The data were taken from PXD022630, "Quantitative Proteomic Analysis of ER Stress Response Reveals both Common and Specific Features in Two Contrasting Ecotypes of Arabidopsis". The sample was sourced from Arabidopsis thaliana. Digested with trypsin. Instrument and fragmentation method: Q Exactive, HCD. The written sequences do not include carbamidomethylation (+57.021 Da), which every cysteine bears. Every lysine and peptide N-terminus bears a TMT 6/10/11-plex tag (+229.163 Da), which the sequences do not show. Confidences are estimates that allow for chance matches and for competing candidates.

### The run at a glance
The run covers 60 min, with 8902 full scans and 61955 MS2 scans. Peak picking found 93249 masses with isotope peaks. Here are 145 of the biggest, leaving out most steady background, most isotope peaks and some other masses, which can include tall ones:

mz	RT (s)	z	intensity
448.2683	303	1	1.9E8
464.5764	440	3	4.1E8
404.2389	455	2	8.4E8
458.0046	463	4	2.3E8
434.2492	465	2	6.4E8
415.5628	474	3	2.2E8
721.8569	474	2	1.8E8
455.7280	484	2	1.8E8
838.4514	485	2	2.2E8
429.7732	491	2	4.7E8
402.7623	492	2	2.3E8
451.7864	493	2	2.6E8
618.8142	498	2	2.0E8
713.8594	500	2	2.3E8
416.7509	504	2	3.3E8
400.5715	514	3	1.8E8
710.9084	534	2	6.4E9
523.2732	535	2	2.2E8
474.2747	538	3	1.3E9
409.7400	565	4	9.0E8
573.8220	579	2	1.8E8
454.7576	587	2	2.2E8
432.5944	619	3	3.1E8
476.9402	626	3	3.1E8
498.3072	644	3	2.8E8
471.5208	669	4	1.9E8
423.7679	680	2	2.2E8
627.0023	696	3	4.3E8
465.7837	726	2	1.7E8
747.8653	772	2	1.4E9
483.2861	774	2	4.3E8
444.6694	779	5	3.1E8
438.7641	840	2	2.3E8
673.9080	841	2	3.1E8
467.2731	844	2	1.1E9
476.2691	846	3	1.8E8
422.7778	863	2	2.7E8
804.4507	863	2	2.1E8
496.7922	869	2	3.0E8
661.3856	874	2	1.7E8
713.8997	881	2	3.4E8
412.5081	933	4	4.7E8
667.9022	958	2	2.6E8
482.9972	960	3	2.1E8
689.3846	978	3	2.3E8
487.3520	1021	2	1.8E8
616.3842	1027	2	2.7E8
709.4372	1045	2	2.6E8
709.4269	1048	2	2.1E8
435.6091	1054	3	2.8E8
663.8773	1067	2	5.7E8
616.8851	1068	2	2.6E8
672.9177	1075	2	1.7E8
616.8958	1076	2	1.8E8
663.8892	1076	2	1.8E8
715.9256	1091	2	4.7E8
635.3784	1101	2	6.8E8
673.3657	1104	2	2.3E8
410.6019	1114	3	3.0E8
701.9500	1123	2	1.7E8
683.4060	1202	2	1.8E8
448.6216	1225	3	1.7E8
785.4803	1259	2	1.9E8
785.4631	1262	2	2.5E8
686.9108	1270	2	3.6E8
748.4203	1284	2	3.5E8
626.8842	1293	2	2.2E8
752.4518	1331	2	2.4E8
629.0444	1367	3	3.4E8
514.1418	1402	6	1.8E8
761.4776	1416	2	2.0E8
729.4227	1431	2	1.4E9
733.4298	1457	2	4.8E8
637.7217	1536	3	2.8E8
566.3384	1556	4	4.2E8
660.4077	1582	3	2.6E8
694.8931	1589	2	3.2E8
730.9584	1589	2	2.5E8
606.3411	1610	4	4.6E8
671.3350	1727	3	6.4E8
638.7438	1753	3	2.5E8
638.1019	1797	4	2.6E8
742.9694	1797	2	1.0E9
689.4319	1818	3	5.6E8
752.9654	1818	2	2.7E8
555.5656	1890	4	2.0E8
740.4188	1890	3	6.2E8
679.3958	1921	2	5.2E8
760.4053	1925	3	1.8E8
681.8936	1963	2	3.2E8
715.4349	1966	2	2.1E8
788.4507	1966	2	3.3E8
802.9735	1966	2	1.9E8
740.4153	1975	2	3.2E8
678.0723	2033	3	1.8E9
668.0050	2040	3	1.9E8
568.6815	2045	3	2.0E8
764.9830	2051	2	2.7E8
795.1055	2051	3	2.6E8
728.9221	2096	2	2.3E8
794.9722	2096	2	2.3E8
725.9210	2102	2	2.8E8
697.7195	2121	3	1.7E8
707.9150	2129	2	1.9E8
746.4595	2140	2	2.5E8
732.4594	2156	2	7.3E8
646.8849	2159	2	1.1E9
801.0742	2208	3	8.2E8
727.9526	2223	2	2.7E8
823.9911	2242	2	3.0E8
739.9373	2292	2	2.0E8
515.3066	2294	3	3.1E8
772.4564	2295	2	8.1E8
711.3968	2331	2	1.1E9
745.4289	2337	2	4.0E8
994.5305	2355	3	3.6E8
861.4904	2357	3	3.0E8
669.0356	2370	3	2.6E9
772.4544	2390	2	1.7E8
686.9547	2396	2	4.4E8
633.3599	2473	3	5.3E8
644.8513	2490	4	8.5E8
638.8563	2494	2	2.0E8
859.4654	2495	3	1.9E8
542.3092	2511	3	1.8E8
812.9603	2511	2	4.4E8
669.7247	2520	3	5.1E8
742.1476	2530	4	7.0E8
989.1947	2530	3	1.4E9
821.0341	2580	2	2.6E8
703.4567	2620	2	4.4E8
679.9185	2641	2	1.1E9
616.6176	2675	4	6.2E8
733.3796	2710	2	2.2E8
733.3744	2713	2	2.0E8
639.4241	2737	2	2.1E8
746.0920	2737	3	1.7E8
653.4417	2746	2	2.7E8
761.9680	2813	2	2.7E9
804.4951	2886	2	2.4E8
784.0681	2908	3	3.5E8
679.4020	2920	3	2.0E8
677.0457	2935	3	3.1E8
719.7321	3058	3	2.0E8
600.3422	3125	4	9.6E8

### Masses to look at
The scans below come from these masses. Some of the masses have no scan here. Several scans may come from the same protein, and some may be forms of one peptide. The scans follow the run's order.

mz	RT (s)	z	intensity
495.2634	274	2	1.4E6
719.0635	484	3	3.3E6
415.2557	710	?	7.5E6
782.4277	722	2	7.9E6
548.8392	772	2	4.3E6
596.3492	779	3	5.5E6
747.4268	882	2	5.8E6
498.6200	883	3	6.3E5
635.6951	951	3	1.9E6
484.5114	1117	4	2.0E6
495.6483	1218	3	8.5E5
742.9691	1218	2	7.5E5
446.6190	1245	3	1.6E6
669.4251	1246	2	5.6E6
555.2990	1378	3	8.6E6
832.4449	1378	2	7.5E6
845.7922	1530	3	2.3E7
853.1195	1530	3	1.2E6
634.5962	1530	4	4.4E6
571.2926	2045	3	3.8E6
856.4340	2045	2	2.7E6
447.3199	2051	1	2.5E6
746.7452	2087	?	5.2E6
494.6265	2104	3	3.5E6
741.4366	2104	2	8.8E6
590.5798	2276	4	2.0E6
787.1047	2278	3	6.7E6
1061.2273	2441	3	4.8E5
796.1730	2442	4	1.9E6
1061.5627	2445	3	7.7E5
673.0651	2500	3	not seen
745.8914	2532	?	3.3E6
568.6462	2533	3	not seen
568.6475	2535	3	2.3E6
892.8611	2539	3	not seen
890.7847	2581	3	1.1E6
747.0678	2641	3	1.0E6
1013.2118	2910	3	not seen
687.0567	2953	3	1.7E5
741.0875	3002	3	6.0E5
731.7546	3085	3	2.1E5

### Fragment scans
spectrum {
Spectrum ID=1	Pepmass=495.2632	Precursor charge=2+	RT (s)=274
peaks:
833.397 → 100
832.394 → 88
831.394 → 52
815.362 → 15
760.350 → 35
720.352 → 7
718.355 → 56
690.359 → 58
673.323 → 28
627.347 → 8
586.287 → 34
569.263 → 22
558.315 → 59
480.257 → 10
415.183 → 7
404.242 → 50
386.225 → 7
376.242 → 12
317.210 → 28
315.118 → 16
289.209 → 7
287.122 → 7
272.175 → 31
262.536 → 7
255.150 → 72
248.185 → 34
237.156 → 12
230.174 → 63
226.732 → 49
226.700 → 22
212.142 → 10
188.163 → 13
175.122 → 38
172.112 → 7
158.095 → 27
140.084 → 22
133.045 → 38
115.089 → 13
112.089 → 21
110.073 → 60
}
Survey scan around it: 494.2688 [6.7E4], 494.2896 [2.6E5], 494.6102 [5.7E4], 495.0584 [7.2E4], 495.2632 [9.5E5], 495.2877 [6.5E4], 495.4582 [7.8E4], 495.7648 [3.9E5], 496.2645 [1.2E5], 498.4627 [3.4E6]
Peptide matches: {"SSPGCPR": 0.99}
Source protein: DEAD-box ATP-dependent RNA helicase 50 (RH50, Q8GUG7)
Peaks accounted for: 255.150 (y2-NH3); 230.174 (whole tag); 558.315 (b4); 690.359 (a5); 718.355 (b5); 404.242 (b2); 133.045 (immonium C(cam)); 175.122 (y1); 586.287 (y5); 272.175 (y2); 317.210 (b1); 673.323 (y6); 158.095 (y1-NH3); 569.263 (y5-NH3); 112.089 (immonium R-NH3); 315.118 (internal PGC); 376.242 (a2); 415.183 (y3-NH3); 289.209 (a1); 386.225 (b2-H2O)

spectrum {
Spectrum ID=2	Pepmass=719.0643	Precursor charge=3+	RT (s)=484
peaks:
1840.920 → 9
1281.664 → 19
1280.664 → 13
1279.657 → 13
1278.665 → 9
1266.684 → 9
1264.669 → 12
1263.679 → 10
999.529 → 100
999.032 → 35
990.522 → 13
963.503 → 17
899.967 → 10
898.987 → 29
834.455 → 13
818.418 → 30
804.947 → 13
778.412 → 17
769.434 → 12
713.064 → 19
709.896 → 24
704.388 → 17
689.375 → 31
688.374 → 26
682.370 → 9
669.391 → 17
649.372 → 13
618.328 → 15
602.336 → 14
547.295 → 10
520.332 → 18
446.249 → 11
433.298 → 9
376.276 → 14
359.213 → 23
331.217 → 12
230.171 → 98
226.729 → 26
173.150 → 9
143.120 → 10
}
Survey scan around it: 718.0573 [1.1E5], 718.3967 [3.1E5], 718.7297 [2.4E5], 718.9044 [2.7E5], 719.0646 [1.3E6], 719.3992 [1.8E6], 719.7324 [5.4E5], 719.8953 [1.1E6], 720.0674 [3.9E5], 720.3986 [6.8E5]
Peptide matches: {"ESTAAETTKEESGK": 0.90}
Source protein: Cytochrome B5 isoform C (CYTB5-C, Q9ZNV4)
Peaks accounted for: 230.171 (whole tag); 689.375 (b5); 818.418 (b6); 898.987 (y13^2+); 359.213 (b1); 713.064 (parent-H2O^3+); 520.332 (y3); 669.391 (y8^2+); 778.412 (y5); 618.328 (b4); 376.276 (y1); 804.947 (y11^2+); 649.372 (y4); 331.217 (a1); 769.434 (y10^2+); 446.249 (b2); 547.295 (b3); 433.298 (y2)

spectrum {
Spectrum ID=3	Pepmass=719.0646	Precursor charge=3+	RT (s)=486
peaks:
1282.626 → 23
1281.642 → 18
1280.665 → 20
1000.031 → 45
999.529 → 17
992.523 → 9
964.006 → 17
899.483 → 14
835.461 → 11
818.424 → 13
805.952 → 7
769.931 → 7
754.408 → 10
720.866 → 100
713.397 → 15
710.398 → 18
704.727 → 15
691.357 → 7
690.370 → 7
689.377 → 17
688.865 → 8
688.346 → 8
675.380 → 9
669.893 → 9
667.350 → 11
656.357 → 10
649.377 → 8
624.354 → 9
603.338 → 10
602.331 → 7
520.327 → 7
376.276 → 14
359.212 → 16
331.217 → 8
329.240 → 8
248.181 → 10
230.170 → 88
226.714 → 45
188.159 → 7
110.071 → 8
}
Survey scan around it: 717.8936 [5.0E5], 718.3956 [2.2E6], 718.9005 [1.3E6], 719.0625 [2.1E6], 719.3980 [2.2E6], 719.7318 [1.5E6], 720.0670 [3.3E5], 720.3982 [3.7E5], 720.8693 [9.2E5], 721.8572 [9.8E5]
Same precursor as scan 2 and at about the same time. Shared peaks include that scan's b1, b5, b6, y1, y3 and y4.
Peptide matches: {"ESTAAETTKEESGK": 0.90}
Source protein: Cytochrome B5 isoform C (CYTB5-C, Q9ZNV4)
Peaks accounted for: 230.170 (whole tag); 689.377 (b5); 359.212 (b1); 713.397 (parent-NH3^3+); 376.276 (y1); 818.424 (b6); 331.217 (a1); 649.377 (y4); 690.370 (b5 iso1); 520.327 (y3)

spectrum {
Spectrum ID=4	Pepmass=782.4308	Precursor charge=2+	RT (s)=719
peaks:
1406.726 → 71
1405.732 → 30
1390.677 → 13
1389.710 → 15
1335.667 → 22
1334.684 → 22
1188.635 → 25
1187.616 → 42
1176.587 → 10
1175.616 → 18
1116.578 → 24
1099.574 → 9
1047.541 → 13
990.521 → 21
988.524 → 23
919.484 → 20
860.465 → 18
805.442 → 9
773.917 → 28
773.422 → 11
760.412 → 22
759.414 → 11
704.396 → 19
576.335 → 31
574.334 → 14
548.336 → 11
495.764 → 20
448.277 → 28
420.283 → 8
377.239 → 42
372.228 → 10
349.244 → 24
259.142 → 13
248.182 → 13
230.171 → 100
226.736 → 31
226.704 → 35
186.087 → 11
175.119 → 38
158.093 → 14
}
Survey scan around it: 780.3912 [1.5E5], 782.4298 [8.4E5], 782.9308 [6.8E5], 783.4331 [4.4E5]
Peptide matches: {"FAQQTNAGQLTR": 0.99}
Source protein: Protein ABCI7, chloroplastic (ABCI7, Q9LQK7)
Peaks accounted for: 230.171 (whole tag); 1187.616 (y11); 377.239 (b1); 175.119 (y1); 576.335 (b3); 448.277 (b2); 773.917 (parent-NH3^2+); 1188.635 (y11 iso1); 1116.578 (y10); 349.244 (a1); 988.524 (y9); 990.521 (b7); 919.484 (b6); 704.396 (b4); 1175.616 (b9); 860.465 (y8); 574.334 (y5); 158.093 (y1-NH3); 1047.541 (b8); 259.142 (y2-NH3); 773.422 (parent-H2O^2+); 548.336 (a3); 759.414 (y7); 186.087 (internal NA); 372.228 (y3-NH3); 805.442 (b5); 420.283 (a2)

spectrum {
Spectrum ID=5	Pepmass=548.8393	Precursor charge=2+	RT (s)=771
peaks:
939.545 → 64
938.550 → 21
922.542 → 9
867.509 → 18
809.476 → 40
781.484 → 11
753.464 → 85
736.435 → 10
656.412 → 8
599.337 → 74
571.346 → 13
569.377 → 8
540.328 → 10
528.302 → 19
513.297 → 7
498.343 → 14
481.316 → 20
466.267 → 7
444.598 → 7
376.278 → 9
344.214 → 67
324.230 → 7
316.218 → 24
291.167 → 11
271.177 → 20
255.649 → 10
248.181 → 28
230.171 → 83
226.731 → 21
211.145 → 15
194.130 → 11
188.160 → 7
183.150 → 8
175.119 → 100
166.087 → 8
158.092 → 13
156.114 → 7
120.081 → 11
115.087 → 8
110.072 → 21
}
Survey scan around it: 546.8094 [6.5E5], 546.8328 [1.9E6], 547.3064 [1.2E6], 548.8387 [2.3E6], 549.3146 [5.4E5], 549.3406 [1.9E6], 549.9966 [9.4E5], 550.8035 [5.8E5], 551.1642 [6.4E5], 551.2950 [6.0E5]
Peptide matches: {"NPSAPLIR": 0.90}
Source protein: hypothetical protein (AT9943_LOCUS4530, A0A7G2E270)
Peaks accounted for: 175.119 (y1); 753.464 (y7); 230.171 (whole tag); 599.337 (b4); 344.214 (b1); 809.476 (b6); 316.218 (a1); 271.177 (y2-NH3); 481.316 (y4-NH3); 528.302 (b3); 211.145 (internal PL); 498.343 (y4); 158.092 (y1-NH3); 571.346 (a4); 781.484 (a6); 736.435 (y7-NH3); 540.328 (parent-NH3^2+); 183.150 (internal PL-CO); 656.412 (y6); 569.377 (y5); 466.267 (internal PSAPL); 324.230 (internal PLI)

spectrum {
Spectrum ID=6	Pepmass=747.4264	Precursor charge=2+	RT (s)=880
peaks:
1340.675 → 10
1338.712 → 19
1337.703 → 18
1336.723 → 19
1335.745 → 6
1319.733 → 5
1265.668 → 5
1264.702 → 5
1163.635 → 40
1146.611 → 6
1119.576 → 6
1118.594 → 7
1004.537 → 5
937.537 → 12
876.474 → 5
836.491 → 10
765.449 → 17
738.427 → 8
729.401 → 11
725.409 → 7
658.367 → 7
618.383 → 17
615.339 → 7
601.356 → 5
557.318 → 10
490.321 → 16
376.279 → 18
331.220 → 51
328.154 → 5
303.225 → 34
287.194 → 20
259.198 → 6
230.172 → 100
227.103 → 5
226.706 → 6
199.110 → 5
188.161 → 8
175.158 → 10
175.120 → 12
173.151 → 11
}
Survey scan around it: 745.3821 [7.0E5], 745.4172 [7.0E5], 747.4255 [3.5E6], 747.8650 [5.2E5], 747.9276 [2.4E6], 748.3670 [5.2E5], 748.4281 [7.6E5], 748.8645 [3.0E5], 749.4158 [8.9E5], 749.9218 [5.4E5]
Peptide matches: {"TPETAFQNK": 0.99}
Source protein: DEAD-box ATP-dependent RNA helicase 50 (RH50, Q8GUG7)
Peaks accounted for: 230.172 (whole tag); 331.220 (b1); 1163.635 (y8); 303.225 (a1); 376.279 (y1); 618.383 (y3); 765.449 (y4); 490.321 (y2); 937.537 (y6); 729.401 (b5); 557.318 (b3); 836.491 (y5); 738.427 (parent-H2O^2+); 658.367 (b4); 1146.611 (y8-NH3); 227.103 (internal PE); 328.154 (internal PET); 876.474 (b6); 601.356 (y3-NH3); 1004.537 (b7); 199.110 (internal PE-CO)

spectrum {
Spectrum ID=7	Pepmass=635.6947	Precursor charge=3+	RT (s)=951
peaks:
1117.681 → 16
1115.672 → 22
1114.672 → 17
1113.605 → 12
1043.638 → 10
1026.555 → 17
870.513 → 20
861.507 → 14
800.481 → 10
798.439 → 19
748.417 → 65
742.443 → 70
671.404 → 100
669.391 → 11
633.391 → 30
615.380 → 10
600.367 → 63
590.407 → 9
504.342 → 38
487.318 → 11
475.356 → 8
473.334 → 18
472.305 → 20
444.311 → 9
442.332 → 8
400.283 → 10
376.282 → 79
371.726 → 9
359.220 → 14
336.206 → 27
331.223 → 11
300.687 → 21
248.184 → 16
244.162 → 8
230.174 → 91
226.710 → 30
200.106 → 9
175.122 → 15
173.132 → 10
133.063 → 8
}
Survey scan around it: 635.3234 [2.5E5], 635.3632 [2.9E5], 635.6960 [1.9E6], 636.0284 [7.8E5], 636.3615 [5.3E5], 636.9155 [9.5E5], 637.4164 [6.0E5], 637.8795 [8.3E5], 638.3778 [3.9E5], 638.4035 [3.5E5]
Peptide matches: {"ELQAAQSSIDEQK": 0.99}
Source protein: WIT1/2 N-terminal helical bundle domain-containing protein (AXX17_At2g28560, A0A178VW20)
Peaks accounted for: 671.404 (b4); 230.174 (whole tag); 376.282 (y1); 742.443 (b5); 748.417 (y4); 600.367 (b3); 504.342 (y2); 633.391 (y3); 472.305 (b2); 870.513 (b6); 1026.555 (b8-H2O); 861.507 (y5); 359.220 (b1); 487.318 (y2-NH3); 331.223 (a1); 615.380 (y3-H2O); 200.106 (internal QA); 444.311 (a2); 244.162 (y2-NH3^2+)

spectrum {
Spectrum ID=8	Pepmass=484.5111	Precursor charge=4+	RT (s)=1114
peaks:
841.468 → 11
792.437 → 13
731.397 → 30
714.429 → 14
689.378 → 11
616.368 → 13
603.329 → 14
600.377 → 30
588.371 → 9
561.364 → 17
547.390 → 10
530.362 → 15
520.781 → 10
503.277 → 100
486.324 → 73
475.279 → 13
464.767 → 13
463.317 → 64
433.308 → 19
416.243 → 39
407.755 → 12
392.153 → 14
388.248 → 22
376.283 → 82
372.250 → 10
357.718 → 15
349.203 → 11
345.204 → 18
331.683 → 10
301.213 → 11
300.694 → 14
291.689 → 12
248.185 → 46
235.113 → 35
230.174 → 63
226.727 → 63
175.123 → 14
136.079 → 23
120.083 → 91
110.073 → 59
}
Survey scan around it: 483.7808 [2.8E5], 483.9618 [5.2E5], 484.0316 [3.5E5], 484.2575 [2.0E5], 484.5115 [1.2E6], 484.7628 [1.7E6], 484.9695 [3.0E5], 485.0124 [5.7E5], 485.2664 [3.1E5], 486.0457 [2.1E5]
Peptide matches: {"DASIDFEDVNHSK": 0.99}
Source protein: Cytochrome B5 isoform C (CYTB5-C, Q9ZNV4)
Peaks accounted for: 503.277 (b3); 120.083 (immonium F); 376.283 (y1); 463.317 (y2); 230.174 (whole tag); 110.073 (immonium H); 416.243 (b2); 731.397 (b5); 600.377 (y3); 388.248 (a2); 345.204 (b1); 357.718 (y4^2+); 392.153 (internal DFE); 714.429 (y4); 300.694 (y3^2+); 464.767 (y6^2+); 616.368 (b4); 475.279 (a3); 291.689 (y3-H2O^2+); 349.203 (y4-NH3^2+); 520.781 (y7-NH3^2+); 588.371 (a4)

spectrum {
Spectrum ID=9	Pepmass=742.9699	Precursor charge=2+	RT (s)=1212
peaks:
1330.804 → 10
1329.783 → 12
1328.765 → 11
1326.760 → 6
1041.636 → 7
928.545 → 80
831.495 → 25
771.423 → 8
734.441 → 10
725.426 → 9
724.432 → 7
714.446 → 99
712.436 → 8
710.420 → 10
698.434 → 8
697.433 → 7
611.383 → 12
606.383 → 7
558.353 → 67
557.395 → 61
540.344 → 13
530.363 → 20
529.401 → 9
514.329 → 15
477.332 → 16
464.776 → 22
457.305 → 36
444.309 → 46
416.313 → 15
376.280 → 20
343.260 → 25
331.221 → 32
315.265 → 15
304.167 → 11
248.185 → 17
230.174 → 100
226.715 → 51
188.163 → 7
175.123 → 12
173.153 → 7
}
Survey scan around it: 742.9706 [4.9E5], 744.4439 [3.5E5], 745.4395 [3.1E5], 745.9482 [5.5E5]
Peptide matches: {"TILPPQETK": 0.99}
Source protein: Palmitoyl-protein thioesterase 1 (At3g60340, Q93Y57)
Peaks accounted for: 230.174 (whole tag); 928.545 (y6); 557.395 (b3); 444.309 (b2); 331.221 (b1); 831.495 (y5); 464.776 (y6^2+); 376.280 (y1); 477.332 (y2); 416.313 (a2); 734.441 (y4); 529.401 (a3); 1041.636 (y7); 606.383 (y3)

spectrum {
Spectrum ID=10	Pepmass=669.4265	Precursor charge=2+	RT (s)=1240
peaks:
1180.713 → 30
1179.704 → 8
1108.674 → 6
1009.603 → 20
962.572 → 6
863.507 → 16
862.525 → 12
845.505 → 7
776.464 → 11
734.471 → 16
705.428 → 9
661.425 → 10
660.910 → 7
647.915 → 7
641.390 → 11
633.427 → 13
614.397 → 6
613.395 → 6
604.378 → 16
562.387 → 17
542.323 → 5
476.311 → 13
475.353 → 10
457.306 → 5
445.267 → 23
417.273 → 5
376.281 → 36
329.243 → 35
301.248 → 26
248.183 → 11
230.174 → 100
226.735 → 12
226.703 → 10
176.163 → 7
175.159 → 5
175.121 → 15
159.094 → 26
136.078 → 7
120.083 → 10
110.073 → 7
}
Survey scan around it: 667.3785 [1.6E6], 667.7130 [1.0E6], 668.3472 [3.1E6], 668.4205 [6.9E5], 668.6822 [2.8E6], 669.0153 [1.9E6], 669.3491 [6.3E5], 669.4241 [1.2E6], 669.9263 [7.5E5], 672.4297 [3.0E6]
Peptide matches: {"VFQTASVK": 0.99}
Source protein: Pre-mRNA-processing factor 19 (AXX17_At1g03790, A0A178W396)
Peaks accounted for: 230.174 (whole tag); 376.281 (y1); 329.243 (b1); 301.248 (a1); 1009.603 (y7); 562.387 (y3); 734.471 (y5); 604.378 (b3); 863.507 (b6); 633.427 (y4); 476.311 (b2); 862.525 (y6); 776.464 (b5); 475.353 (y2); 120.083 (immonium F); 705.428 (b4); 845.505 (b6-H2O); 660.910 (parent-NH3^2+); 962.572 (b7)

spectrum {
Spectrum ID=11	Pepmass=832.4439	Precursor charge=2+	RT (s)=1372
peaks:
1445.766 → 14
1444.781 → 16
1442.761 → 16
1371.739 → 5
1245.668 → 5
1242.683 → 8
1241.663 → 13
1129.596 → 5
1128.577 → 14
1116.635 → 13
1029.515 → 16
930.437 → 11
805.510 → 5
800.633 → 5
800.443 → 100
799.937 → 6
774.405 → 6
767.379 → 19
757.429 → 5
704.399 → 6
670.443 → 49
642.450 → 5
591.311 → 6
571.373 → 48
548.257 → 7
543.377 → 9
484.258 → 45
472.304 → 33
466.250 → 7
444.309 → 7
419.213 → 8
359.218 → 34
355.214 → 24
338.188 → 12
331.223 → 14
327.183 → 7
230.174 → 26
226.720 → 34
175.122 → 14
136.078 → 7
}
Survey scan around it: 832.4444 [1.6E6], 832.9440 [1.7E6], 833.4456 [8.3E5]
Peptide matches: {"ELVVYPADEPM(ox)R": 0.99}
Source protein: Uncharacterized protein (C24_LOCUS4411, A0A5S9WPS1)
Peaks accounted for: 800.443 (parent-CH4SO^2+); 670.443 (b4); 571.373 (b3); 484.258 (y4-CH4SO); 359.218 (b1); 472.304 (b2); 230.174 (whole tag); 355.214 (y3-CH4SO); 767.379 (y7-CH4SO); 1029.515 (y9-CH4SO); 175.122 (y1); 1128.577 (y10-CH4SO); 331.223 (a1); 1116.635 (b8); 1241.663 (y11-CH4SO); 930.437 (y8-CH4SO); 543.377 (a3); 1242.683 (y11-CH4SO iso1); 419.213 (y3); 548.257 (y4); 444.309 (a2); 136.078 (immonium Y); 1245.668 (b9); 642.450 (a4); 1129.596 (y10-CH4SO iso1)

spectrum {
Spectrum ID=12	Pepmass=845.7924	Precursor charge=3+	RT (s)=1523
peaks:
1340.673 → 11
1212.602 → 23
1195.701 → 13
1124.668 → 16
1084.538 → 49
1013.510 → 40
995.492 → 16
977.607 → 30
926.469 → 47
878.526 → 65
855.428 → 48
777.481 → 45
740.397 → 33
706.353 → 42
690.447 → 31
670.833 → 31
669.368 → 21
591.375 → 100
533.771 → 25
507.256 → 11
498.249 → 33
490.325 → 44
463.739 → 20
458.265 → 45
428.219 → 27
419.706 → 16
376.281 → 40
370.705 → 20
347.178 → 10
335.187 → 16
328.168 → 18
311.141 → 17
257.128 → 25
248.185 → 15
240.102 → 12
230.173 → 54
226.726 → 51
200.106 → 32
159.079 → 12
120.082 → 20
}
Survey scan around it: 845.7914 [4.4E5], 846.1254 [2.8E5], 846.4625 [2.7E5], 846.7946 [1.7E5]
Peptide matches: {"NNPNADASAQQAFVTSVTNK": 0.99}
Source protein: Uncharacterized protein (C24_LOCUS4411, A0A5S9WPS1)
Peaks accounted for: 591.375 (y3); 878.526 (y6); 230.173 (whole tag); 1084.538 (b9); 855.428 (b6); 926.469 (b7); 777.481 (y5); 458.265 (b2); 490.325 (y2); 1013.510 (b8); 376.281 (y1); 740.397 (b5); 200.106 (internal AQ); 690.447 (y4); 977.607 (y7); 257.128 (internal QQ); 1212.602 (b10); 669.368 (b4); 120.082 (immonium F); 328.168 (internal AQQ); 1124.668 (y8); 995.492 (b8-H2O); 1195.701 (y9); 159.079 (internal AS); 1340.673 (b11); 347.178 (internal QAF)

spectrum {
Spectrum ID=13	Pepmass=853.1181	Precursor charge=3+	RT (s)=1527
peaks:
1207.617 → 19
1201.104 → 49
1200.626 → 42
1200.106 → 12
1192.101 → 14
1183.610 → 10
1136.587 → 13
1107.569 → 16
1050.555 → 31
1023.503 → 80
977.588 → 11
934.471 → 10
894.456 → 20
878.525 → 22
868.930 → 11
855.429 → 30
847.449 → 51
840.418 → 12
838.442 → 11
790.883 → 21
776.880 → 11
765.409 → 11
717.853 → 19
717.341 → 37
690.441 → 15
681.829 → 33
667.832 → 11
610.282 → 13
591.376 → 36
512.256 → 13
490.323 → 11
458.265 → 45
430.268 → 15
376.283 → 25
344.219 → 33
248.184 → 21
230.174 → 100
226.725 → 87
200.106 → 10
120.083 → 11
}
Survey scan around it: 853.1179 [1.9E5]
Peptide matches: {"NNPNADASAQQAFVTSVTNK + a sodium ion in place of a proton (+21.982 Da) (site open)": 0.40}
Source protein: Uncharacterized protein (C24_LOCUS4411, A0A5S9WPS1), if the peptide is right
Peaks accounted for: 230.174 (whole tag); 847.449 (parent-NH3^3+); 458.265 (b2); 591.376 (y3); 344.219 (b1); 1050.555 (y18^2+); 376.283 (y1); 878.525 (y6); 1107.569 (y19^2+); 430.268 (a2); 690.441 (y4); 490.323 (y2); 120.083 (immonium F); 977.588 (y7)

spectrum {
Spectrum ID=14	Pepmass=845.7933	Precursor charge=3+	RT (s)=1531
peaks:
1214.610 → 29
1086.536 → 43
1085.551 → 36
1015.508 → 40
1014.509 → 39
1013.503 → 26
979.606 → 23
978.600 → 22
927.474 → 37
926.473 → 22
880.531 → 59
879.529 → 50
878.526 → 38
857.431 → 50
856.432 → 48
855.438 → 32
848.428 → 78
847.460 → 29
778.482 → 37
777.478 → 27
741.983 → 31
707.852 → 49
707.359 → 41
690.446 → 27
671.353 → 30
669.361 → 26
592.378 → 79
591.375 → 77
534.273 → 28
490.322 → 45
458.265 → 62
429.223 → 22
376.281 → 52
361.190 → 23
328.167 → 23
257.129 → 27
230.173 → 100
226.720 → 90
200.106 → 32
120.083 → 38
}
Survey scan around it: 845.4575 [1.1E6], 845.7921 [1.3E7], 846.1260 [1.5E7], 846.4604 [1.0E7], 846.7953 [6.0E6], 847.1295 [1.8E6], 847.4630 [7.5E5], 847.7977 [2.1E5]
The same precursor as scan 12 and at about the same time. The peaks in common include scan 12's b7, b8, y1, y2, y3, y4, y5 and y6.
Peptide matches: {"NNPNADASAQQAFVTSVTNK": 0.99}
Source protein: Uncharacterized protein (C24_LOCUS4411, A0A5S9WPS1)
Peaks accounted for: 230.173 (whole tag); 591.375 (y3); 458.265 (b2); 376.281 (y1); 490.322 (y2); 878.526 (y6); 120.083 (immonium F); 855.438 (b6); 690.446 (y4); 777.478 (y5); 1013.503 (b8); 669.361 (b4); 328.167 (internal AQQ); 926.473 (b7)

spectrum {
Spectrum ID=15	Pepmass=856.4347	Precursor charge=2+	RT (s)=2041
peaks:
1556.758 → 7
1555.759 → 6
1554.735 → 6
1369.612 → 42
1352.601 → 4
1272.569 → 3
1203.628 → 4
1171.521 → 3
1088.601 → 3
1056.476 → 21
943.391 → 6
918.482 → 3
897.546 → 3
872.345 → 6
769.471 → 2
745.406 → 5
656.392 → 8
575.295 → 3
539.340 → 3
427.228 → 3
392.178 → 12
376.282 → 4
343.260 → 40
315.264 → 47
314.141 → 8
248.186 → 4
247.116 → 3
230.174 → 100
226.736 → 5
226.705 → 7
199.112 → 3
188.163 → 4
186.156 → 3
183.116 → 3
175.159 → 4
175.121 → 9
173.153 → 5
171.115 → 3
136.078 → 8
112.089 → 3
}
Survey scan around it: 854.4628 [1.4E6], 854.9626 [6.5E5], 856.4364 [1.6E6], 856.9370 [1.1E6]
Peptide matches: {"IPTDIAGYMEGCR": 0.99}
Source protein: Palmitoyl-protein thioesterase 1 (At3g60340, Q93Y57)
Peaks accounted for: 230.174 (whole tag); 315.264 (a1); 1369.612 (y12); 343.260 (b1); 1056.476 (y9); 392.178 (y3); 175.121 (y1); 656.392 (b4); 314.141 (internal PTD); 136.078 (immonium Y); 943.391 (y8); 872.345 (y7); 1352.601 (y12-NH3); 171.115 (internal PT-CO); 1272.569 (y11); 1171.521 (y10); 897.546 (b7); 112.089 (immonium R-NH3); 199.112 (internal PT); 427.228 (internal PTDI); 769.471 (b5)

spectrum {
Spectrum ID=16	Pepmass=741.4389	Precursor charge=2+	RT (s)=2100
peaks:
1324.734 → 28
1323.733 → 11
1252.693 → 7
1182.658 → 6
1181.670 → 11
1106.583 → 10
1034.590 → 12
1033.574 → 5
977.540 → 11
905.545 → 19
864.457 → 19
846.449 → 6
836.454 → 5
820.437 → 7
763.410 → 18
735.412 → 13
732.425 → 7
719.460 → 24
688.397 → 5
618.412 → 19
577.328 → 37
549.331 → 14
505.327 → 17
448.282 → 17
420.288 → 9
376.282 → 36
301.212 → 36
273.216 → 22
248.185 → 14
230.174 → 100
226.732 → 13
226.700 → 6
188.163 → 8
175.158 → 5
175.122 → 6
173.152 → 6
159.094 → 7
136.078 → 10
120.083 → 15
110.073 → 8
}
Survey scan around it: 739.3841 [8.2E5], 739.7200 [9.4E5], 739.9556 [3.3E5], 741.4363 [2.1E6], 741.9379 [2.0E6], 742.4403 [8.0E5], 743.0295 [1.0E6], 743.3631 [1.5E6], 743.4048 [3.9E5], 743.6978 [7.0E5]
Peptide matches: {"AFEWTLEK": 0.99}
Source protein: Universal stress protein A-like protein (At3g01520, Q8LGG8)
Peaks accounted for: 230.174 (whole tag); 577.328 (b3); 376.282 (y1); 301.212 (b1); 719.460 (y4); 273.216 (a1); 864.457 (b5); 618.412 (y3); 905.545 (y5); 763.410 (b4); 505.327 (y2); 448.282 (b2); 120.083 (immonium F); 549.331 (a3); 735.412 (a4); 1034.590 (y6); 1181.670 (y7); 977.540 (b6); 1106.583 (b7); 420.288 (a2); 159.094 (immonium W); 732.425 (parent-H2O^2+); 1182.658 (y7 iso1); 846.449 (b5-H2O); 836.454 (a5)

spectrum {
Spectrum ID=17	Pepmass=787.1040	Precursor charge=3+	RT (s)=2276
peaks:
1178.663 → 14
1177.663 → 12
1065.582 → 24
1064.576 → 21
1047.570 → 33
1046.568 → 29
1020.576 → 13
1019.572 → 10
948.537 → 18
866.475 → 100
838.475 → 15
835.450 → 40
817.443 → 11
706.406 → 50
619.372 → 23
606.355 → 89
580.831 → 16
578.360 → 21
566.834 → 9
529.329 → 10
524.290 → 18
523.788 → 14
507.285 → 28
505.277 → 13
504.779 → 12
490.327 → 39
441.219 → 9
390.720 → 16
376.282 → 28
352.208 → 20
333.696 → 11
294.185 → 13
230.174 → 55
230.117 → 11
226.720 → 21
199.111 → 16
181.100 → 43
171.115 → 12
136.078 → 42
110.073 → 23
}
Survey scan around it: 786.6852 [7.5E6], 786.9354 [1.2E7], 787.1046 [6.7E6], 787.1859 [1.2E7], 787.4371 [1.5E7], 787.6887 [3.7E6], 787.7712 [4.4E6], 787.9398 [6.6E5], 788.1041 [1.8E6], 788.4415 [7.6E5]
Peptide matches: {"YNVPYPTLYAIESENK": 0.99}
Source protein: Glutathione S-transferase 3, mitochondrial (At1g65820, F4IBL0)
Peaks accounted for: 866.475 (b5); 606.355 (b3); 230.174 (whole tag); 706.406 (y4); 181.100 (internal PT-H2O); 136.078 (immonium Y); 835.450 (y5); 490.327 (y2); 1047.570 (b7-H2O iso1); 1046.568 (b7-H2O); 376.282 (y1); 507.285 (b2); 1065.582 (b7 iso1); 619.372 (y3); 1064.576 (b7); 578.360 (a3); 948.537 (y6); 199.111 (internal PT); 838.475 (a5); 1178.663 (b8 iso1); 171.115 (internal PT-CO); 1177.663 (b8); 817.443 (y5-H2O); 1019.572 (y7)

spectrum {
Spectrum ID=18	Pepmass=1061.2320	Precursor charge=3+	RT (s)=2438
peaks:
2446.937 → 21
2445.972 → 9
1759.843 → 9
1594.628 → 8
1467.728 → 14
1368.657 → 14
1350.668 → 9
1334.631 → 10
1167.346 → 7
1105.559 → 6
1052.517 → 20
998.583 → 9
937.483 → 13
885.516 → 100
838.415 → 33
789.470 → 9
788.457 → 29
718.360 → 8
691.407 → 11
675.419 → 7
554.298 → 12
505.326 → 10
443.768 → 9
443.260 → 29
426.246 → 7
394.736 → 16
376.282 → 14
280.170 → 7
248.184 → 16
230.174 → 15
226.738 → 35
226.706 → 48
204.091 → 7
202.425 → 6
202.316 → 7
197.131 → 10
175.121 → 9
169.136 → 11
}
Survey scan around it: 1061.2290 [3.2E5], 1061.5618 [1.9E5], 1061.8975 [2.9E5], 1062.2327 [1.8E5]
Peptide matches: {"YCIGDVDQSTVPVTQQYIPPWEK": 0.99}
Source protein: Cytochrome B5 isoform C (CYTB5-C, Q9ZNV4)
Peaks accounted for: 885.516 (y5); 838.415 (b5); 443.260 (y5^2+); 788.457 (y4); 1052.517 (b7); 394.736 (y4^2+); 230.174 (whole tag); 1467.728 (b11); 376.282 (y1); 1368.657 (b10); 937.483 (b6); 554.298 (internal PVTQQ); 691.407 (y3); 169.136 (internal VP-CO); 197.131 (internal VP); 505.326 (y2); 443.768 (y5^2+ iso1); 998.583 (y6); 1350.668 (b10-H2O); 789.470 (y4 iso1); 426.246 (internal PVTQ)

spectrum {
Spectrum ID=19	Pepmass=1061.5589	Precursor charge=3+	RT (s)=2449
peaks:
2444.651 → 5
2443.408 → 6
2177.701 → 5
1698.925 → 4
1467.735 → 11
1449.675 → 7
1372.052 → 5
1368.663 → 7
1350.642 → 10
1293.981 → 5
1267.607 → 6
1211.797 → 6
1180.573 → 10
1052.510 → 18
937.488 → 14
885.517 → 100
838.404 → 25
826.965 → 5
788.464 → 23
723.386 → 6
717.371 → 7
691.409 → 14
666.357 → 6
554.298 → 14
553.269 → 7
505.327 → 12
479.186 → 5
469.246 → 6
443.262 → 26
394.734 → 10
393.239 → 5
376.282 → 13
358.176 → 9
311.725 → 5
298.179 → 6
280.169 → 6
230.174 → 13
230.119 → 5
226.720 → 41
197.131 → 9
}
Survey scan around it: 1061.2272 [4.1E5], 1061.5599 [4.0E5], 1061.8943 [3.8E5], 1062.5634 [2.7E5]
Peptide matches: {"YCIGDVDQSTVPVTQQYIPPWEK with an M+1 precursor": 0.40, "YCIGDVDQSTVPVTQQ(deam)YIPPWEK": 0.30, "YCIGDVDQSTVPVTQ(deam)QYIPPWEK": 0.30}
Deamidation and a 13C precursor both add about 1 Da.
Source protein: Cytochrome B5 isoform C (CYTB5-C, Q9ZNV4)
Peaks accounted for (top candidate): 885.517 (y5); 443.262 (y5^2+); 838.404 (b5); 788.464 (y4); 1052.510 (b7); 937.488 (b6); 554.298 (internal PVTQQ); 691.409 (y3); 376.282 (y1); 230.174 (whole tag); 505.327 (y2); 1467.735 (b11); 1350.642 (b10-H2O); 1180.573 (b8); 394.734 (y4^2+); 197.131 (internal VP); 358.176 (internal TQQ); 553.269 (b2); 1368.663 (b10); 717.371 (internal PVTQQY); 723.386 (b4); 1267.607 (b9); 280.169 (internal TVP-H2O); 298.179 (internal TVP); 666.357 (b3); 230.119 (internal TQ); 393.239 (b1)

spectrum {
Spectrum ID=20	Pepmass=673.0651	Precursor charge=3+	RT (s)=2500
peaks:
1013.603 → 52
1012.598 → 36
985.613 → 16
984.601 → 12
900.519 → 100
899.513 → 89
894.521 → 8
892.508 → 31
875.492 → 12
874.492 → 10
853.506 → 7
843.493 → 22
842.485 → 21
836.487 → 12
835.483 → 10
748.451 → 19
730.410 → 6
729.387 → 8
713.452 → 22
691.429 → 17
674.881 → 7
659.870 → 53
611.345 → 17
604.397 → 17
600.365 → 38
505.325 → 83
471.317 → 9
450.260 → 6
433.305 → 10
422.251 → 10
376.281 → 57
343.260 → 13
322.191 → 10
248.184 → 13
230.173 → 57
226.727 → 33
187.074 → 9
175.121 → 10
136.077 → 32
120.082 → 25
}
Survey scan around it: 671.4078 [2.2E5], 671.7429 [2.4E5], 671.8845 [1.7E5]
Peptide matches: {"IQELEGLIGSGSVEK": 0.99}
Source protein: WIT1/2 N-terminal helical bundle domain-containing protein (AXX17_At2g28560, A0A178VW20)
Peaks accounted for: 900.519 (b6 iso1); 899.513 (b6); 505.325 (y2); 376.281 (y1); 230.173 (whole tag); 600.365 (b3); 1012.598 (b7); 892.508 (y7); 713.452 (b4); 843.493 (b5 iso1); 842.485 (b5); 748.451 (y5); 691.429 (y4); 604.397 (y3); 343.260 (b1); 875.492 (y7-NH3); 984.601 (a7); 874.492 (y7-H2O); 835.483 (y6); 471.317 (b2); 187.074 (internal EG)

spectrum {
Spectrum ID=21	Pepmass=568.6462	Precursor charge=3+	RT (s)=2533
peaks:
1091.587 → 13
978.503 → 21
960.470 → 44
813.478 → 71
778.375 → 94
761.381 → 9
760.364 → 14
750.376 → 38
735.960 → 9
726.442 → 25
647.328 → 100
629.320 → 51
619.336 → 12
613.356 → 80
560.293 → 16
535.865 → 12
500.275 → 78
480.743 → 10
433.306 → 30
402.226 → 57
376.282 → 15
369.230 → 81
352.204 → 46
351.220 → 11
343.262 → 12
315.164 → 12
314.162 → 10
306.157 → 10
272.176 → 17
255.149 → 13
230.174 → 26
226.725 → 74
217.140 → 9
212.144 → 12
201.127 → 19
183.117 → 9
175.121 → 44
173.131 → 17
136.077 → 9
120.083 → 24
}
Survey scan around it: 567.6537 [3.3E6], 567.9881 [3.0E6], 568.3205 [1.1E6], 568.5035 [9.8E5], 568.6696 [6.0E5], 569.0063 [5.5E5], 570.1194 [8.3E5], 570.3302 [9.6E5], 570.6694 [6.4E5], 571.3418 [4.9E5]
Peptide matches: {"GN(deam)GTSMISLIMPPR": 0.98}
Source protein: Eukaryotic peptide chain release factor subunit 1-2 (ERF1-2, Q9LPV8) (or a close relative)
Peaks accounted for: 647.328 (b5); 778.375 (b6); 369.230 (y3); 613.356 (y5); 500.275 (y4); 813.478 (y7); 402.226 (b2); 629.320 (b5-H2O); 352.204 (y3-NH3); 960.470 (b8-H2O); 175.121 (y1); 750.376 (a6); 230.174 (whole tag); 726.442 (y6); 978.503 (b8); 201.127 (internal IS); 173.131 (internal IS-CO); 272.176 (y2); 560.293 (b4); 760.364 (b6-H2O); 1091.587 (b9); 255.149 (y2-NH3); 619.336 (a5); 351.220 (y3-H2O); 183.117 (internal IS-H2O)

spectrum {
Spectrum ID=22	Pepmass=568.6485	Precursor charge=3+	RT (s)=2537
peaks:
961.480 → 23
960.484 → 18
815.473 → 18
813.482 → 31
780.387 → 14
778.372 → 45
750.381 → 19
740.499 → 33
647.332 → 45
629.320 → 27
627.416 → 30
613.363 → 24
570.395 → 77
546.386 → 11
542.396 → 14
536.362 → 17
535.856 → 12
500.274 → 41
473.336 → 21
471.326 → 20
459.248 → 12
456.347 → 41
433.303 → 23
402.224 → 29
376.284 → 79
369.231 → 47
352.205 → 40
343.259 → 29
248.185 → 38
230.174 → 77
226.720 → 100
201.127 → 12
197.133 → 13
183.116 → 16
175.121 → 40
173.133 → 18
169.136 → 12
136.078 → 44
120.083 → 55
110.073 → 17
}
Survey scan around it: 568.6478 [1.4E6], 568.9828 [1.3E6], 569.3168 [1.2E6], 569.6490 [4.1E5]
Same precursor as scan 21 and at about the same time. The peaks in common include that scan's b2, b5, b6, y1, y3, y4, y5 and y7.
Peptide matches: {"GN(deam)GTSMISLIMPPR": 0.98}
Source protein: Eukaryotic peptide chain release factor subunit 1-2 (ERF1-2, Q9LPV8) (or a close relative)
Peaks accounted for: 230.174 (whole tag); 369.231 (y3); 647.332 (b5); 778.372 (b6); 500.274 (y4); 352.205 (y3-NH3); 175.121 (y1); 813.482 (y7); 402.224 (b2); 629.320 (b5-H2O); 613.363 (y5); 961.480 (b8-NH3); 750.381 (a6); 960.484 (b8-H2O); 459.248 (b3)

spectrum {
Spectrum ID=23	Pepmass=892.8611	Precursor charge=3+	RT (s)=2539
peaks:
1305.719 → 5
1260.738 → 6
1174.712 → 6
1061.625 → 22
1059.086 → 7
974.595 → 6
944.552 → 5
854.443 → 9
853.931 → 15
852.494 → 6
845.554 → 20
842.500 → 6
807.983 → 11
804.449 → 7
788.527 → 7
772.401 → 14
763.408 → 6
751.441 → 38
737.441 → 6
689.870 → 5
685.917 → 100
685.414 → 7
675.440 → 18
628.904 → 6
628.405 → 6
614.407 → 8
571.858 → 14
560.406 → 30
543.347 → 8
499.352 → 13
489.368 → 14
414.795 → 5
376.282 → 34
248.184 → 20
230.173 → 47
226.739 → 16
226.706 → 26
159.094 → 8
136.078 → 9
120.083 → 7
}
Peptide matches: {"IKQEQGLDMISEGLDALK with an M+1 precursor": 0.99}
Source protein: Syntaxin-71 (SYP71, Q9SF29)
Peaks accounted for: 685.917 (b8^2+); 230.173 (whole tag); 751.441 (b9^2+); 376.282 (y1); 560.406 (y3); 1061.625 (y8); 845.554 (y6); 675.440 (y4); 571.858 (b6^2+); 489.368 (y2); 807.983 (b10^2+); 543.347 (b5^2+); 788.527 (y5); 974.595 (y7); 628.904 (b7^2+ iso1); 842.500 (b11-H2O^2+); 628.405 (b7^2+); 1174.712 (y9); 414.795 (b3^2+); 944.552 (b13^2+)

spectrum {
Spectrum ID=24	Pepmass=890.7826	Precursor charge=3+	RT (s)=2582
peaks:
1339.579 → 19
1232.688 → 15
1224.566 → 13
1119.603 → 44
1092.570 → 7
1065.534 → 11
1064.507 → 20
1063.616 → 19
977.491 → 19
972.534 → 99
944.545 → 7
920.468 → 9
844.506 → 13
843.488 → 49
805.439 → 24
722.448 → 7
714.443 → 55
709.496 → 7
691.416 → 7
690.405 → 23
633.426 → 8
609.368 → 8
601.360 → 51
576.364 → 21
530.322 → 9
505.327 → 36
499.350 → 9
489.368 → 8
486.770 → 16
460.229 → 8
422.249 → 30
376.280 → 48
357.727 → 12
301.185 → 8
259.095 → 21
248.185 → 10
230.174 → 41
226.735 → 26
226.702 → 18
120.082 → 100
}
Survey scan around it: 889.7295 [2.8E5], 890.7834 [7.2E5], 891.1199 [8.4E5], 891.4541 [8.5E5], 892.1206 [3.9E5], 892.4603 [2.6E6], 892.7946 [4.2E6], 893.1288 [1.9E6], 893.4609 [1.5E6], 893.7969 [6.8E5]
Peptide matches: {"VSNALEEFLVDCSGDDNAEK": 0.99}
Source protein: DEAD-box ATP-dependent RNA helicase 50 (RH50, Q8GUG7)
Peaks accounted for: 120.082 (immonium F); 972.534 (b7); 714.443 (b5); 601.360 (b4); 843.488 (b6); 376.280 (y1); 1119.603 (b8); 230.174 (whole tag); 505.327 (y2); 805.439 (y5); 690.405 (y4); 576.364 (y3); 259.095 (internal EE); 1064.507 (y8); 1339.579 (y10); 977.491 (y7); 1232.688 (b9); 1224.566 (y9); 530.322 (b3); 920.468 (y6); 691.416 (y4 iso1); 944.545 (a7)

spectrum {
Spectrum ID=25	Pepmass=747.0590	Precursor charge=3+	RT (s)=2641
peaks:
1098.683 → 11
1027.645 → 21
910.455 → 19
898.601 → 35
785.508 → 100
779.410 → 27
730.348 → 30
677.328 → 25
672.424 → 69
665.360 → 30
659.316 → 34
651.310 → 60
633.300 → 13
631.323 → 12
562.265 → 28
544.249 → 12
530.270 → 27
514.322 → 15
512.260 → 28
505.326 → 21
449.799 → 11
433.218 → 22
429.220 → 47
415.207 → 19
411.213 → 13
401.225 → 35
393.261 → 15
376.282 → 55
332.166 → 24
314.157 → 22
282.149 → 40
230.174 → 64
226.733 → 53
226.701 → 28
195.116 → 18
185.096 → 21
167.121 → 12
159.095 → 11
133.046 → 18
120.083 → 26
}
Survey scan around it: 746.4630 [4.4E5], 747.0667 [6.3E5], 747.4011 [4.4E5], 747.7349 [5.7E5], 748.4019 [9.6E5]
Peptide matches: {"LSLELLEACAMNCEK": 0.90}
Source protein: TOM1-like protein 2 (TOL2, Q9LNC6)
Peaks accounted for: 785.508 (b5); 672.424 (b4); 230.174 (whole tag); 376.282 (y1); 898.601 (b6); 665.360 (y3); 562.265 (y7-H2O^2+); 779.410 (y4); 505.326 (y2); 1027.645 (b7); 910.455 (y5); 133.046 (immonium C(cam)); 1098.683 (b8)

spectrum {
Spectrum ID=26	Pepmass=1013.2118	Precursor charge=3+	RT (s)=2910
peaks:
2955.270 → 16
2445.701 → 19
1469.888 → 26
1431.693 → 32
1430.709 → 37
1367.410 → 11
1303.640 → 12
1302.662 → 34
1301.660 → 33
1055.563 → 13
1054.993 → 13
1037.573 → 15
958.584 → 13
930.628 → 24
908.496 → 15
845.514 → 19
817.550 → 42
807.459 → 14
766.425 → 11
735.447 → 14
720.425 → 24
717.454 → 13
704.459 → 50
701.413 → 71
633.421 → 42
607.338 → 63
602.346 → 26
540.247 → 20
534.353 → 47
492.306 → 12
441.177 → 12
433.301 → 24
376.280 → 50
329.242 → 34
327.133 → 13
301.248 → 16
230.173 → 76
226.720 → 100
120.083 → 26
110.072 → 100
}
Peptide matches: {"VYDISTFMDEHPGGDNVLLAVTGK with an M+1 precursor": 0.99}
Source protein: Cytochrome B5 isoform C (CYTB5-C, Q9ZNV4)
Peaks accounted for: 110.072 (immonium H); 230.173 (whole tag); 607.338 (b3); 704.459 (y5); 376.280 (y1); 534.353 (y3); 817.550 (y6); 633.421 (y4); 1430.709 (b10); 1302.662 (b22^2+); 329.242 (b1); 1301.660 (b9); 1431.693 (b10 iso1); 1469.888 (y13); 120.083 (immonium F); 720.425 (b4); 433.301 (y2); 930.628 (y7); 540.247 (internal PGGDNV); 301.248 (a1); 1037.573 (b7-H2O); 908.496 (b6); 735.447 (y13^2+); 807.459 (b5); 327.133 (internal PGGD); 1055.563 (b7); 492.306 (b2); 441.177 (internal PGGDN)

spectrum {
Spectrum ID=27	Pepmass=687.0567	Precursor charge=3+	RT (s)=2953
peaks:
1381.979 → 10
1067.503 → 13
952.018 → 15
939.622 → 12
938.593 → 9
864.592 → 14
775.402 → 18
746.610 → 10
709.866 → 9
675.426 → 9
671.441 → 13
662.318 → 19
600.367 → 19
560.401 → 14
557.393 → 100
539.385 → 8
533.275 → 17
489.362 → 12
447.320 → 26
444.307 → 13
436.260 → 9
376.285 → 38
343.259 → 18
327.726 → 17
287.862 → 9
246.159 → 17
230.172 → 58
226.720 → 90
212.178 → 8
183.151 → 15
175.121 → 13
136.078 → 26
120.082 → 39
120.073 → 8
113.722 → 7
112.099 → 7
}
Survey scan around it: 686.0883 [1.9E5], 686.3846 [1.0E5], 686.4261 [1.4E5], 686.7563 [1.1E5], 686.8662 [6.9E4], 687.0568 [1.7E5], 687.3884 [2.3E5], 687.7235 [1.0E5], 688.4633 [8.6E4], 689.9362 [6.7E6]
Peptide matches: {"ITLPPIQEYLESAEAR": 0.99}
Source protein: AAA+ ATPase domain-containing protein (AXX17_At4g06290, A0A178V0J7)
Peaks accounted for: 557.393 (b3); 230.172 (whole tag); 136.078 (immonium Y); 662.318 (y6); 343.259 (b1); 775.402 (y7); 533.275 (y5); 246.159 (y2); 864.592 (b6); 175.121 (y1); 444.307 (b2); 436.260 (internal PPIQ); 539.385 (b3-H2O)

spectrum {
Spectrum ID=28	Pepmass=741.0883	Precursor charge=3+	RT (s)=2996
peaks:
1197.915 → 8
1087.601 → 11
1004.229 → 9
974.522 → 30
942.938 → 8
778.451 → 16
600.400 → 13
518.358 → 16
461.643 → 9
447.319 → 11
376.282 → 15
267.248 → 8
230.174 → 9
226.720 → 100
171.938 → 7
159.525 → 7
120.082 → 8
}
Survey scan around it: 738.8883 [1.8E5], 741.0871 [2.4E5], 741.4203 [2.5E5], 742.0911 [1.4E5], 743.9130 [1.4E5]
Peptide matches: {"SIAVDGSDILTAAMEAAK": 0.90}
Source protein: hypothetical protein (AXX17_At3g44060, A0A178VIM7)
Peaks accounted for: 974.522 (b8); 518.358 (y3); 778.451 (y5); 376.282 (y1); 600.400 (b4); 447.319 (y2); 1087.601 (b9); 230.174 (whole tag)

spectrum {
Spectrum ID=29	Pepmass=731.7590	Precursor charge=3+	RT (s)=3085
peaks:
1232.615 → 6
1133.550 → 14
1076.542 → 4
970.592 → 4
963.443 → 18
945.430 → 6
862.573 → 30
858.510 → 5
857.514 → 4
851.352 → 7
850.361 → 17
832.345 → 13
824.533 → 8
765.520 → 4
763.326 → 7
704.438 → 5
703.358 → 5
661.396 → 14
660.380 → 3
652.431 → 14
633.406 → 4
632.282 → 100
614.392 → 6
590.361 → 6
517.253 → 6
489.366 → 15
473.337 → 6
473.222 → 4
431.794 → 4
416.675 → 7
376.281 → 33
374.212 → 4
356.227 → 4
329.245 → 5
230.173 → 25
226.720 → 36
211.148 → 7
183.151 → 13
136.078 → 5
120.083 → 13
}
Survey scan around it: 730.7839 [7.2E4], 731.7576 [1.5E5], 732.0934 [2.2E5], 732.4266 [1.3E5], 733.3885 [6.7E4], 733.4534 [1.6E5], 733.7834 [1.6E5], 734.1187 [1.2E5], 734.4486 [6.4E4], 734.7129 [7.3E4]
Peptide matches: {"DECESILGVVPLYLK": 0.99}
Source protein: Uncharacterized protein (At2g23390, A0A178W2B7)
Peaks accounted for: 376.281 (y1); 862.573 (y5); 230.173 (whole tag); 963.443 (b6); 850.361 (b5); 489.366 (y2); 652.431 (y3); 1133.550 (b8); 832.345 (b5-H2O); 763.326 (b4); 851.352 (b5 iso1); 945.430 (b6-H2O); 1232.615 (b9); 136.078 (immonium Y); 431.794 (y5^2+); 374.212 (internal PLY); 765.520 (y4); 1076.542 (b7)

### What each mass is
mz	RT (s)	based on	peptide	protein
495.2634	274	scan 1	SSPGCPR	RH50
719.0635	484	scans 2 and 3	ESTAAETTKEESGK	CYTB5-C
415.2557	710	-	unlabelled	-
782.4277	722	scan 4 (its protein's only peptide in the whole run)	FAQQTNAGQLTR	ABCI7 (rests on one peptide)
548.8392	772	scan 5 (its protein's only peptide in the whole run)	NPSAPLIR	hypothetical protein (A0A7G2E270) (rests on one peptide)
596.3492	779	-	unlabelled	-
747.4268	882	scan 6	TPETAFQNK	RH50
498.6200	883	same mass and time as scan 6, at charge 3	TPETAFQNK	RH50
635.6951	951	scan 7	ELQAAQSSIDEQK	WIT1/2 N-terminal helical bundle domain-containing protein (A0A178VW20)
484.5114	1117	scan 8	DASIDFEDVNHSK	CYTB5-C
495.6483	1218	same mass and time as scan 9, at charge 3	TILPPQETK	Palmitoyl-protein thioesterase 1 (Q93Y57)
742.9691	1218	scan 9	TILPPQETK	Palmitoyl-protein thioesterase 1 (Q93Y57)
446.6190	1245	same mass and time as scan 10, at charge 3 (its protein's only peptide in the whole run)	VFQTASVK	Pre-mRNA-processing factor 19 (A0A178W396) (rests on one peptide)
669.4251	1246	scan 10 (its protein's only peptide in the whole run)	VFQTASVK	Pre-mRNA-processing factor 19 (A0A178W396) (rests on one peptide)
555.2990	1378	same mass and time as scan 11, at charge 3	ELVVYPADEPM(ox)R	Uncharacterized protein (A0A5S9WPS1)
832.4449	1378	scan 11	ELVVYPADEPM(ox)R	Uncharacterized protein (A0A5S9WPS1)
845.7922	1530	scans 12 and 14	NNPNADASAQQAFVTSVTNK	Uncharacterized protein (A0A5S9WPS1)
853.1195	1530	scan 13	NNPNADASAQQAFVTSVTNK with a sodium ion in place of a proton (+21.982 Da) (unlocalised) (only a guess)	Uncharacterized protein (A0A5S9WPS1), if the peptide is right
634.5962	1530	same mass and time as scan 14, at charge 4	NNPNADASAQQAFVTSVTNK	Uncharacterized protein (A0A5S9WPS1)
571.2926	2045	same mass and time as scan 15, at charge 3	IPTDIAGYMEGCR	Palmitoyl-protein thioesterase 1 (Q93Y57)
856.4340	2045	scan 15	IPTDIAGYMEGCR	Palmitoyl-protein thioesterase 1 (Q93Y57)
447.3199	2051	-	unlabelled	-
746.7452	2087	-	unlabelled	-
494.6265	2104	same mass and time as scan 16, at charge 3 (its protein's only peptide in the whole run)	AFEWTLEK	At3g01520 (rests on one peptide)
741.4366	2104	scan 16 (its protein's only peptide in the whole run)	AFEWTLEK	At3g01520 (rests on one peptide)
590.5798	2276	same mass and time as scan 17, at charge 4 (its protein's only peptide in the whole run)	YNVPYPTLYAIESENK	Glutathione S-transferase 3, mitochondrial (F4IBL0) (rests on one peptide)
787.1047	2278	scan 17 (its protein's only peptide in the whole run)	YNVPYPTLYAIESENK	Glutathione S-transferase 3, mitochondrial (F4IBL0) (rests on one peptide)
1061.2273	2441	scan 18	YCIGDVDQSTVPVTQQYIPPWEK	CYTB5-C
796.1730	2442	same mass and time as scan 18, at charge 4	YCIGDVDQSTVPVTQQYIPPWEK	CYTB5-C
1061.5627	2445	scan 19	YCIGDVDQSTVPVTQQYIPPWEK with an M+1 precursor (uncertain)	CYTB5-C
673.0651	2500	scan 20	IQELEGLIGSGSVEK	WIT1/2 N-terminal helical bundle domain-containing protein (A0A178VW20)
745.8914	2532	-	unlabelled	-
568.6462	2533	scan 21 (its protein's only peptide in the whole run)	GN(deam)GTSMISLIMPPR	ERF1-2 (or a close relative) (rests on one peptide)
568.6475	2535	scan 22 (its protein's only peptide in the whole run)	GN(deam)GTSMISLIMPPR	ERF1-2 (or a close relative) (rests on one peptide)
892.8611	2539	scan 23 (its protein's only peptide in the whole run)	IKQEQGLDMISEGLDALK with an M+1 precursor	SYP71 (rests on one peptide)
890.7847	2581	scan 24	VSNALEEFLVDCSGDDNAEK	RH50
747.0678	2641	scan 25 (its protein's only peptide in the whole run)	LSLELLEACAMNCEK	TOL2 (rests on one peptide)
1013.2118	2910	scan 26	VYDISTFMDEHPGGDNVLLAVTGK with an M+1 precursor	CYTB5-C
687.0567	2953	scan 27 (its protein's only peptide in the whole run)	ITLPPIQEYLESAEAR	AAA+ ATPase domain-containing protein (A0A178V0J7) (rests on one peptide)
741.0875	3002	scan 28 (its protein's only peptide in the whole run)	SIAVDGSDILTAAMEAAK	hypothetical protein (A0A178VIM7) (rests on one peptide)
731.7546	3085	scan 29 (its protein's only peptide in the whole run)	DECESILGVVPLYLK	Uncharacterized protein (A0A178W2B7) (rests on one peptide)

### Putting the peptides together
- Scans 1, 6 and 24: 3 peptides of DEAD-box ATP-dependent RNA helicase 50 (RH50, Q8GUG7). These scans cover residues 447-453 and 594-622 of its 781 residues.
- Scans 2, 3, 8, 18, 19 and 26: 4 peptides of Cytochrome B5 isoform C (CYTB5-C, Q9ZNV4). These scans cover residues 27-63 and 72-108 of its 132 residues.
- Scans 7 and 20: 2 peptides of WIT1/2 N-terminal helical bundle domain-containing protein (AXX17_At2g28560, A0A178VW20). These scans cover residues 906-920 and 1192-1204 of its 1333 residues.
- Scans 9 and 15: 2 peptides of Palmitoyl-protein thioesterase 1 (At3g60340, Q93Y57). These scans cover residues 171-183 and 238-246 of its 338 residues.
- Scans 11, 12 and 14: 2 peptides of Uncharacterized protein (C24_LOCUS4411, A0A5S9WPS1). These scans cover residues 169-188 and 353-364 of its 386 residues. Scan 13 may belong here too.